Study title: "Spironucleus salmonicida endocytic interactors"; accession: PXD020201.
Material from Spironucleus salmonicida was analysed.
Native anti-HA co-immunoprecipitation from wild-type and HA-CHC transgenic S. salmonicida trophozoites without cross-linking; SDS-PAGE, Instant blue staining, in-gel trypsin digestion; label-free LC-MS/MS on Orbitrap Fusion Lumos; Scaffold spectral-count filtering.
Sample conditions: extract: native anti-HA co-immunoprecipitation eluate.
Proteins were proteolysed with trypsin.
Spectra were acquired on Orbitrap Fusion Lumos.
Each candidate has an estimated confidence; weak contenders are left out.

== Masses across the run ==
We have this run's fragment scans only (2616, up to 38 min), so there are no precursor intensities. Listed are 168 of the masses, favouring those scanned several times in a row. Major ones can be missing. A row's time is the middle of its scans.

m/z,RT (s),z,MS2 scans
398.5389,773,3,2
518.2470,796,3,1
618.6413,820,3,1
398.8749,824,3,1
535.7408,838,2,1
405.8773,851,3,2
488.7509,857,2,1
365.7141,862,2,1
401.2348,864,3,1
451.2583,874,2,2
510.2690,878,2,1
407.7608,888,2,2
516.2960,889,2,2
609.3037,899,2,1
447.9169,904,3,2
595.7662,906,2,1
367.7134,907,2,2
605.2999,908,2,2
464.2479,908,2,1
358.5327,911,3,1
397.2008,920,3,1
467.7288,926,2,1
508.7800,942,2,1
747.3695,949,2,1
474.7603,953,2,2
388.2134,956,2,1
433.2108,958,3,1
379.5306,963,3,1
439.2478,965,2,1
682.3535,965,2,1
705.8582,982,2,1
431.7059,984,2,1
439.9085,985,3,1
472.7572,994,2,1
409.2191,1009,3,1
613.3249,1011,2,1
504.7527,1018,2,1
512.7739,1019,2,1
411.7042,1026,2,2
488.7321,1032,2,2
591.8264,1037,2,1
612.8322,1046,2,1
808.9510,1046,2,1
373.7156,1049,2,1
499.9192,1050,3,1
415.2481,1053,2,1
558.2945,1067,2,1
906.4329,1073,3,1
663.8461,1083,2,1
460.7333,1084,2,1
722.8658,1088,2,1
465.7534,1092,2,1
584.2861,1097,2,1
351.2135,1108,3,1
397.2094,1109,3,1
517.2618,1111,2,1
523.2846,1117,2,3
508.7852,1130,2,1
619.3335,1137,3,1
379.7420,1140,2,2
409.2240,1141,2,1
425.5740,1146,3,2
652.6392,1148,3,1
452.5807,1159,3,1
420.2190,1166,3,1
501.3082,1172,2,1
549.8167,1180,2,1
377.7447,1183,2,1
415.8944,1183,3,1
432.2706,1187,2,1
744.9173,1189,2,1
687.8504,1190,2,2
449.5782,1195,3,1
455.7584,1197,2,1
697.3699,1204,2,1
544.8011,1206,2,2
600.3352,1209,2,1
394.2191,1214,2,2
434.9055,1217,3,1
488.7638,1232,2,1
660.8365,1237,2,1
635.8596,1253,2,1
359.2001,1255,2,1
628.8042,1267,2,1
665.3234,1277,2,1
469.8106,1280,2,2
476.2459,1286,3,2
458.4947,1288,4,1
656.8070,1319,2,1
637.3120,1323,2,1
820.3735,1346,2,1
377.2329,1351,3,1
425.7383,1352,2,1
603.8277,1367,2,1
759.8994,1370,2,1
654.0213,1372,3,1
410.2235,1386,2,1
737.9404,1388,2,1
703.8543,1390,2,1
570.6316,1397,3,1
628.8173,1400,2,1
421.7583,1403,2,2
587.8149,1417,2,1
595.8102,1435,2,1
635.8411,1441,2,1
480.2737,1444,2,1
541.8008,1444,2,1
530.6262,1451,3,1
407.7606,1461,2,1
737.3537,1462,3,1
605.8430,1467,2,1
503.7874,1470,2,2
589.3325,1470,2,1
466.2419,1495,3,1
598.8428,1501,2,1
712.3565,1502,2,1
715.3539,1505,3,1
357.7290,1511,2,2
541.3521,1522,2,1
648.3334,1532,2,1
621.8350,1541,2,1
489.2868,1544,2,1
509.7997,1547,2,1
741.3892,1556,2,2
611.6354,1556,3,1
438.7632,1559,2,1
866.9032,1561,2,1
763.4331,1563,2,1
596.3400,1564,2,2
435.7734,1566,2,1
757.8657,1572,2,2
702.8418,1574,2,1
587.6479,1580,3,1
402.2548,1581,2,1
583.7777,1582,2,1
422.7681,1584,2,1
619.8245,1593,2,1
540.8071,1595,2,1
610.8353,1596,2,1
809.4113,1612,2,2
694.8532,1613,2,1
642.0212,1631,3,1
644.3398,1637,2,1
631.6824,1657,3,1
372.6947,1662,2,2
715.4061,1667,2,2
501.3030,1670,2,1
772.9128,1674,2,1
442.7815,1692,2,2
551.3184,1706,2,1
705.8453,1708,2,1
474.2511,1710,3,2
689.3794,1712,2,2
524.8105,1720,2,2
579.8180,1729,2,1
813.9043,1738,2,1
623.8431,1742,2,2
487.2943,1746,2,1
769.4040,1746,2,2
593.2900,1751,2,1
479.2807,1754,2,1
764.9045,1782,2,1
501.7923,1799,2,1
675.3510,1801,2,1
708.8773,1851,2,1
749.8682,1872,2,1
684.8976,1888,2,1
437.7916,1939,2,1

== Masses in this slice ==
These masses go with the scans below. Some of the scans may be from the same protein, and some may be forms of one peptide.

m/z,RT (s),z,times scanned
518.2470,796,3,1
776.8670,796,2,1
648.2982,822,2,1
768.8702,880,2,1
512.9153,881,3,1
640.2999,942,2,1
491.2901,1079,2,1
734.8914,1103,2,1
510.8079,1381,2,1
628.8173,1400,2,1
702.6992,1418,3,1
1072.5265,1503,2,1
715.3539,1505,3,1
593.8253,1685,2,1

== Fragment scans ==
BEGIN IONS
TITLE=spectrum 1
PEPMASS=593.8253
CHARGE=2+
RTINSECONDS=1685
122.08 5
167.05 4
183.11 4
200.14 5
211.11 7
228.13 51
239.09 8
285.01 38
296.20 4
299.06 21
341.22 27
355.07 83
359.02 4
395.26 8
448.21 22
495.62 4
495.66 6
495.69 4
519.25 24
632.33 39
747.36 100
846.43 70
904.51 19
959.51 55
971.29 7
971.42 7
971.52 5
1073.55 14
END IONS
Candidate: LNLVDLAGSER (0.99)
Matched peaks:
* 200.14 = a2
* 211.11 = b2-NH3
* 228.13 = b2
* 341.22 = b3
* 448.21 = y4
* 519.25 = y5
* 632.33 = y6
* 747.36 = y7
* 846.43 = y8
* 959.51 = y9
* 1073.55 = y10

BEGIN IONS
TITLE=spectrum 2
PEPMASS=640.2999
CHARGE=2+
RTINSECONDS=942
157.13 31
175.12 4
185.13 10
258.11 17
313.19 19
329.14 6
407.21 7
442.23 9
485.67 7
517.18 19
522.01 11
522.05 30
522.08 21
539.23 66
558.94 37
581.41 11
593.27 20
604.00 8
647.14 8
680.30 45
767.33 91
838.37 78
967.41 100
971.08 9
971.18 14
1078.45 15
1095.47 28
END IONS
Candidate: AIQEASSGEMTR (0.99)
Matched peaks:
* 157.13 = a2
* 175.12 = y1
* 185.13 = b2
* 258.11 = int QE
* 313.19 = b3
* 329.14 = int QEA
* 407.21 = y3
* 442.23 = b4
* 539.23 = y10-H2O^2+
* 593.27 = y5
* 680.30 = y6
* 767.33 = y7
* 838.37 = y8
* 967.41 = y9
* 1078.45 = y10-NH3
* 1095.47 = y10

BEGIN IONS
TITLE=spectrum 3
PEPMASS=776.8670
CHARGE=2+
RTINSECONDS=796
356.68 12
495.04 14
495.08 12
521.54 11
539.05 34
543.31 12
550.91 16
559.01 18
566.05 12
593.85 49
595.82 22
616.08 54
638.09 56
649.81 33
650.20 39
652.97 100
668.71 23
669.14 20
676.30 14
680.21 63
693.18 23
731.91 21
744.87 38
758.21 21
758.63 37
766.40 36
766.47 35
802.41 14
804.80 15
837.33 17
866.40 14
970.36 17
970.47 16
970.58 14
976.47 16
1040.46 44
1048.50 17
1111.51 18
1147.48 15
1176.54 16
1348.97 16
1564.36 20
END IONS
Relative to scan 2, the neutral mass is about 273.13 Da heavier. Moved by the same mass: that scan's y5 to 866.40 (y7 here), y7 to 1040.46 (y9 here), y8 to 1111.51 (y10 here).
Candidate: AIQEASSGEM(+15.99)TREK (0.60)
Matched peaks:
* 676.30 = y12-NH3^2+
* 744.87 = precursor-CH4SO^2+
* 802.41 = y7-CH4SO
* 866.40 = y7
* 976.47 = y9-CH4SO
* 1040.46 = y9
* 1111.51 = y10
* 1176.54 = y11-CH4SO

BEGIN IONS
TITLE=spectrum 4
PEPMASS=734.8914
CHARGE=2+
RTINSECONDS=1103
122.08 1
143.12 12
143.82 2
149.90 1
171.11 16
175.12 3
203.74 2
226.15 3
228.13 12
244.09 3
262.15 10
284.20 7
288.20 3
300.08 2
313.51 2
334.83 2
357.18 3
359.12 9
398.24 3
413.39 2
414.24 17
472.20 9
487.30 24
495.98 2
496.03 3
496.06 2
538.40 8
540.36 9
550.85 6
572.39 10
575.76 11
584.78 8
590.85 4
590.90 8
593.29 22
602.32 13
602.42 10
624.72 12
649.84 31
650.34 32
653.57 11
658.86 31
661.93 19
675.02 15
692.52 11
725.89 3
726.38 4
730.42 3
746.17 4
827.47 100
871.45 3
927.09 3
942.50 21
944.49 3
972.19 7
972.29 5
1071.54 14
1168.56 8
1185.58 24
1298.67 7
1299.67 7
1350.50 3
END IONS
Candidate: AVINEDPKDAQIR (0.99)
Matched peaks:
* 143.12 = a2
* 171.11 = b2
* 175.12 = y1
* 226.15 = int PK
* 228.13 = int IN
* 244.09 = int NE
* 284.20 = b3
* 288.20 = y2
* 357.18 = int INE
* 359.12 = int NED
* 398.24 = b4
* 414.24 = y7^2+
* 472.20 = int INED
* 487.30 = y4
* 584.78 = y10-NH3^2+
* 593.29 = y10^2+
* 602.32 = y5
* 649.84 = y11^2+
* 650.34 = y11^2+ M+1
* 726.38 = precursor-NH3^2+
* 730.42 = y6
* 827.47 = y7
* 942.50 = y8
* 1071.54 = y9
* 1168.56 = y10-NH3
* 1185.58 = y10
* 1298.67 = y11
* 1299.67 = y11 M+1

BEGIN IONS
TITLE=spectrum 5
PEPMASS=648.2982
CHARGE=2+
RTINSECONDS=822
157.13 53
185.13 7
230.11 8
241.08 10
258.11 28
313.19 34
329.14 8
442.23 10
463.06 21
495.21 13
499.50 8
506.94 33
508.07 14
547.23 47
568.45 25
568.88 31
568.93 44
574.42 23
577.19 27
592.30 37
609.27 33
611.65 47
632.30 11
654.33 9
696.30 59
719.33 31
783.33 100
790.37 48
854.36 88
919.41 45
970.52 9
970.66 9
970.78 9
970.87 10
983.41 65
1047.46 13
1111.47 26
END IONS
Relative to scan 2, this peptide measures about 16.00 Da heavier. Shared peaks include that scan's b2, b3 and b4. Moved by the same mass: that scan's y5 to 609.27, y6 to 696.30, y7 to 783.33, y8 to 854.36, y9 to 983.41.
Candidate: AIQEASSGEM(+15.99)TR (0.99)
Matched peaks:
* 157.13 = a2
* 185.13 = b2
* 230.11 = int QE-CO
* 258.11 = int QE
* 313.19 = b3
* 329.14 = int QEA
* 442.23 = b4
* 547.23 = y10-H2O^2+
* 609.27 = y5
* 632.30 = y6-CH4SO
* 696.30 = y6
* 719.33 = y7-CH4SO
* 783.33 = y7
* 790.37 = y8-CH4SO
* 854.36 = y8
* 919.41 = y9-CH4SO
* 983.41 = y9
* 1047.46 = y10-CH4SO
* 1111.47 = y10

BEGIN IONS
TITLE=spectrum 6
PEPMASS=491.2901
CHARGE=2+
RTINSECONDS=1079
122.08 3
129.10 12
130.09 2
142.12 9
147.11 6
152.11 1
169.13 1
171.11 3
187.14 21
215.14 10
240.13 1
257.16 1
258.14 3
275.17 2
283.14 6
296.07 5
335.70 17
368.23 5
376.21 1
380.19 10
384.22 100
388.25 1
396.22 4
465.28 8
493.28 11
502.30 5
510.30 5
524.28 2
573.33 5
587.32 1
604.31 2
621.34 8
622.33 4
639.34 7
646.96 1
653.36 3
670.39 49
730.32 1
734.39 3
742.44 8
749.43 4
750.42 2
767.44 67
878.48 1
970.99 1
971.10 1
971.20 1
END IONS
Candidate: ITPPANIQK (0.99)
Matched peaks:
* 129.10 = y1-H2O
* 130.09 = y1-NH3
* 147.11 = y1
* 187.14 = a2
* 215.14 = b2
* 257.16 = y2-H2O
* 258.14 = y2-NH3
* 275.17 = y2
* 283.14 = int PAN
* 335.70 = y6^2+
* 380.19 = int PPAN
* 384.22 = y7^2+
* 388.25 = y3
* 396.22 = int PANI
* 493.28 = int PPANI
* 502.30 = y4
* 524.28 = int PANIQ
* 573.33 = y5
* 621.34 = int PPANIQ
* 653.36 = y6-NH3
* 670.39 = y6
* 750.42 = y7-NH3
* 767.44 = y7

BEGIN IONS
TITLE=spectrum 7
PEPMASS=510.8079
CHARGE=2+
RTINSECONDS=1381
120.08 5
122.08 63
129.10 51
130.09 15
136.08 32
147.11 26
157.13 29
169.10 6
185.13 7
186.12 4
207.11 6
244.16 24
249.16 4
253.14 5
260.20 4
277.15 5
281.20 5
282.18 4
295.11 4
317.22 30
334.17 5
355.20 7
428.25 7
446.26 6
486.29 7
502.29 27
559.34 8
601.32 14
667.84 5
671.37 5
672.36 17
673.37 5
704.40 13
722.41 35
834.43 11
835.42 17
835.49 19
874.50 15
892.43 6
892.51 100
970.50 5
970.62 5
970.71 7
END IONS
Candidate: KGIYIEGLK (0.99)
Matched peaks:
* 129.10 = y1-H2O
* 130.09 = y1-NH3
* 136.08 = immonium Y
* 147.11 = y1
* 169.10 = b2-NH3
* 186.12 = b2
* 249.16 = int IY-CO
* 260.20 = y2
* 277.15 = int IY
* 281.20 = b3-H2O
* 282.18 = b3-NH3
* 317.22 = y3
* 334.17 = int GIY
* 428.25 = y4-H2O
* 446.26 = y4
* 502.29 = precursor-NH3^2+
* 559.34 = y5
* 704.40 = b6
* 722.41 = y6
* 835.49 = y7
* 874.50 = b8
* 892.51 = y8

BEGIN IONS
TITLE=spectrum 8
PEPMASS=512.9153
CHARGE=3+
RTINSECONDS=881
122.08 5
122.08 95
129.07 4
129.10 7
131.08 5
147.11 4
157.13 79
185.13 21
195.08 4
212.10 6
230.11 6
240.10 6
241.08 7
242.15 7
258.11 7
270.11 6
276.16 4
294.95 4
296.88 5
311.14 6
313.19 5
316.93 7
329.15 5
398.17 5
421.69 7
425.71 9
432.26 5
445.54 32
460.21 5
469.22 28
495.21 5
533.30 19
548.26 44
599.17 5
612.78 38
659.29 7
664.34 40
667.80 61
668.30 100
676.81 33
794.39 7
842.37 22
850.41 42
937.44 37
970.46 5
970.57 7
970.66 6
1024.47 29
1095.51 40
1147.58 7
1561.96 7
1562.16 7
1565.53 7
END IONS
Compared with scan 2, the neutral mass is about 257.14 Da heavier. Recurring here: that scan's b2 and b3. Moved by the same mass: scan 2's y1 to 432.26 (y3 here), y3 to 664.34 (y5 here), y5 to 850.41 (y7 here), y6 to 937.44 (y8 here), y7 to 1024.47 (y9 here).
Candidate: AIQEASSGEMTREK (0.99)
Matched peaks:
* 129.10 = y1-H2O
* 147.11 = y1
* 157.13 = a2
* 185.13 = b2
* 230.11 = int QE-CO
* 240.10 = int QE-H2O
* 242.15 = int IQ
* 258.11 = int QE
* 276.16 = y2
* 311.14 = int QEA-H2O
* 313.19 = b3
* 329.15 = int QEA
* 425.71 = y7^2+
* 432.26 = y3
* 460.21 = y8-H2O^2+
* 469.22 = y8^2+
* 533.30 = y4
* 548.26 = y10^2+
* 612.78 = y11^2+
* 664.34 = y5
* 667.80 = y12-H2O^2+
* 668.30 = y12-NH3^2+
* 676.81 = y12^2+
* 850.41 = y7
* 937.44 = y8
* 1024.47 = y9
* 1095.51 = y10

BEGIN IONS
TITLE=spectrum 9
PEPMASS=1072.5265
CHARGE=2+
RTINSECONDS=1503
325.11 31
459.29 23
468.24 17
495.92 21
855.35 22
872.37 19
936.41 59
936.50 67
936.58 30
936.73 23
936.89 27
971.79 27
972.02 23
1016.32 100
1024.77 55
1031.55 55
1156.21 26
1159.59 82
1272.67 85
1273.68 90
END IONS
Candidate: EANEGASNVIETNNELAQIK (0.60)
Matched peaks:
* 459.29 = y4
* 855.35 = b9-NH3
* 872.37 = b9
* 1159.59 = y10
* 1272.67 = y11
* 1273.68 = y11 M+1

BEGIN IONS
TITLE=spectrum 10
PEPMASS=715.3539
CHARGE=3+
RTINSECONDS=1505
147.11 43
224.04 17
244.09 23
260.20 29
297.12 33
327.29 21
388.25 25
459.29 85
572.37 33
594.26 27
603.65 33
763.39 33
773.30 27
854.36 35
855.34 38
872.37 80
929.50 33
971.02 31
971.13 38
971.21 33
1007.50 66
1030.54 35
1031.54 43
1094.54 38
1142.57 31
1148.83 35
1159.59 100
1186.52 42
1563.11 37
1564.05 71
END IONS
Candidate: EANEGASNVIETNNELAQIK (0.99)
Matched peaks:
* 147.11 = y1
* 244.09 = int NE
* 260.20 = y2
* 297.12 = b3-H2O
* 388.25 = y3
* 459.29 = y4
* 572.37 = y5
* 773.30 = b8
* 854.36 = b9-H2O
* 855.34 = b9-NH3
* 872.37 = b9
* 929.50 = y8
* 1030.54 = y9
* 1031.54 = y9 M+1
* 1142.57 = y10-NH3
* 1159.59 = y10

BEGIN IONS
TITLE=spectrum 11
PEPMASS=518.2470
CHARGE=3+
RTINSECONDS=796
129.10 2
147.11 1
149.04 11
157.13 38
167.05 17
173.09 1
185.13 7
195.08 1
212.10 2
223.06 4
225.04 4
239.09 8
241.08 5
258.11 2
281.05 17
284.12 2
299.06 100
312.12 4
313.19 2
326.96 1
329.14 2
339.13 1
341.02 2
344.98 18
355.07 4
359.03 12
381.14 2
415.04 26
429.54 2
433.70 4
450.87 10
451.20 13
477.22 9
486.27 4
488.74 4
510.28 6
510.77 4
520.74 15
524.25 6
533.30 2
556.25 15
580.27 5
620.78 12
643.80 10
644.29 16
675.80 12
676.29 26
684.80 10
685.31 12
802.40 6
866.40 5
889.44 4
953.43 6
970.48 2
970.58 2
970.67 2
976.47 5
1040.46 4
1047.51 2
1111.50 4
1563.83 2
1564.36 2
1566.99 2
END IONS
Compared with scan 8, the neutral mass is about 16.00 Da heavier. The peaks in common include scan 8's b2, b3, y1 and y4. Moved by the same mass, divided by the ion's charge: scan 8's y7 to 866.40, y7^2+ to 433.70, y8 to 953.43, y8^2+ to 477.22, y9 to 1040.46.
Candidate: AIQEASSGEM(+15.99)TREK (0.99)
Matched peaks:
* 129.10 = y1-H2O
* 147.11 = y1
* 157.13 = a2
* 185.13 = b2
* 313.19 = b3
* 329.14 = int QEA
* 433.70 = y7^2+
* 477.22 = y8^2+
* 488.74 = y9-CH4SO^2+
* 520.74 = y9^2+
* 524.25 = y10-CH4SO^2+
* 533.30 = y4
* 556.25 = y10^2+
* 620.78 = y11^2+
* 675.80 = y12-H2O^2+
* 676.29 = y12-NH3^2+
* 684.80 = y12^2+
* 685.31 = y12^2+ M+1
* 802.40 = y7-CH4SO
* 866.40 = y7
* 889.44 = y8-CH4SO
* 953.43 = y8
* 976.47 = y9-CH4SO
* 1040.46 = y9
* 1047.51 = y10-CH4SO
* 1111.50 = y10

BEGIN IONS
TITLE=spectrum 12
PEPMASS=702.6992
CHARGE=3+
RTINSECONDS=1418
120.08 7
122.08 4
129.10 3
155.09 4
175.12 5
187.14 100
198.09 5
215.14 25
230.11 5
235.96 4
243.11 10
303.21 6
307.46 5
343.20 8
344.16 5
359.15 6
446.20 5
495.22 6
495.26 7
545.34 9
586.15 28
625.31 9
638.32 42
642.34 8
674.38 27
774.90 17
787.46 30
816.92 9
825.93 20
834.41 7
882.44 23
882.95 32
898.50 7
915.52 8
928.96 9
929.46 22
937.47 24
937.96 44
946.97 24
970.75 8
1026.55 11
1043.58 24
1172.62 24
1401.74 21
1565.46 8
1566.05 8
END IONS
Candidate: TIQNTFTQEQQIEELKR (0.99)
Matched peaks:
* 120.08 = immonium F
* 175.12 = y1
* 187.14 = a2
* 215.14 = b2
* 230.11 = int TQ
* 243.11 = int QN
* 303.21 = y2
* 343.20 = b3
* 344.16 = int QNT
* 359.15 = int TQE
* 545.34 = y4
* 642.34 = y10-NH3^2+
* 674.38 = y5
* 774.90 = y12^2+
* 787.46 = y6
* 882.44 = y14^2+
* 882.95 = y14^2+ M+1
* 898.50 = y7-NH3
* 915.52 = y7
* 937.47 = y15-H2O^2+
* 937.96 = y15-NH3^2+
* 1026.55 = y8-NH3
* 1043.58 = y8
* 1172.62 = y9
* 1401.74 = y11

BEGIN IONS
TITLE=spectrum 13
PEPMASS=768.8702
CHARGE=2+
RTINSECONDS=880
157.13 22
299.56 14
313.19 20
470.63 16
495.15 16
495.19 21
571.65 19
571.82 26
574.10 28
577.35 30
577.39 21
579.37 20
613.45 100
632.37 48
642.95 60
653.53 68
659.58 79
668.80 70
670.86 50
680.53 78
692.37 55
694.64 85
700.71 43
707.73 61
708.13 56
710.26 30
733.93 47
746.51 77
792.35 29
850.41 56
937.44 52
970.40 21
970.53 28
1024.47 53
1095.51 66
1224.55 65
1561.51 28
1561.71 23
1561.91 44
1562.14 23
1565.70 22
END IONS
Same neutral mass as scan 8, in a different charge state and at about the same time. The peaks in common include scan 8's b3, y7, y8, y9 and y10.
Candidate: AIQEASSGEMTREK (0.90)
Matched peaks:
* 157.13 = a2
* 313.19 = b3
* 850.41 = y7
* 937.44 = y8
* 1024.47 = y9
* 1095.51 = y10
* 1224.55 = y11

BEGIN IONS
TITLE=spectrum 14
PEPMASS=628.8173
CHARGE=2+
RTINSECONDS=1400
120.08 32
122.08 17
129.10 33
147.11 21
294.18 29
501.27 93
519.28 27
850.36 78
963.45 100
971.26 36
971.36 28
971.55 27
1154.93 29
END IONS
Candidate: RFDQESSLFK (0.85)
Matched peaks:
* 120.08 = immonium F
* 129.10 = y1-H2O
* 147.11 = y1
* 294.18 = y2
* 850.36 = b7
* 963.45 = b8

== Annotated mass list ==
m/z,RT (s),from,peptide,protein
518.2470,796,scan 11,AIQEASSGEM(+15.99)TREK,Kinesin-like protein (V6LLA7)
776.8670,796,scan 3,AIQEASSGEM(+15.99)TREK (uncertain),"Kinesin-like protein (V6LLA7), if the peptide is right"
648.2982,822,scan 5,AIQEASSGEM(+15.99)TR,Kinesin-like protein (V6LLA7)
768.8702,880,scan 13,AIQEASSGEMTREK,Kinesin-like protein (V6LLA7)
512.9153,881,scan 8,AIQEASSGEMTREK,Kinesin-like protein (V6LLA7)
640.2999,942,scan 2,AIQEASSGEMTR,Kinesin-like protein (V6LLA7)
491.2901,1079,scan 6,ITPPANIQK,Kinesin-like protein (V6LLA7)
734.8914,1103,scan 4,AVINEDPKDAQIR,Kinesin-like protein (V6LLA7)
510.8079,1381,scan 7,KGIYIEGLK,Kinesin-like protein (V6LLA7)
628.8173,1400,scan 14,RFDQESSLFK,Kinesin-like protein (V6LLA7)
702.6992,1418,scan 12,TIQNTFTQEQQIEELKR,Kinesin-like protein (V6LLA7)
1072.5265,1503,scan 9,EANEGASNVIETNNELAQIK (uncertain),"Kinesin-like protein (V6LLA7), if the peptide is right"
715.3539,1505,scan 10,EANEGASNVIETNNELAQIK,Kinesin-like protein (V6LLA7)
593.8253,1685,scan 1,LNLVDLAGSER,Kinesin-like protein (V6LLA7)

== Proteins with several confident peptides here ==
- Scans 1, 2, 4, 5, 6, 7, 8, 10, 11, 12, 13 and 14: 9 peptides of Kinesin-like protein (SS50377_14652, V6LLA7). These scans cover residues 19-47, 162-170, 230-240, 332-344, 356-369, 501-517 and 553-562 of its 685 residues. Scans 3 and 9 may belong here too.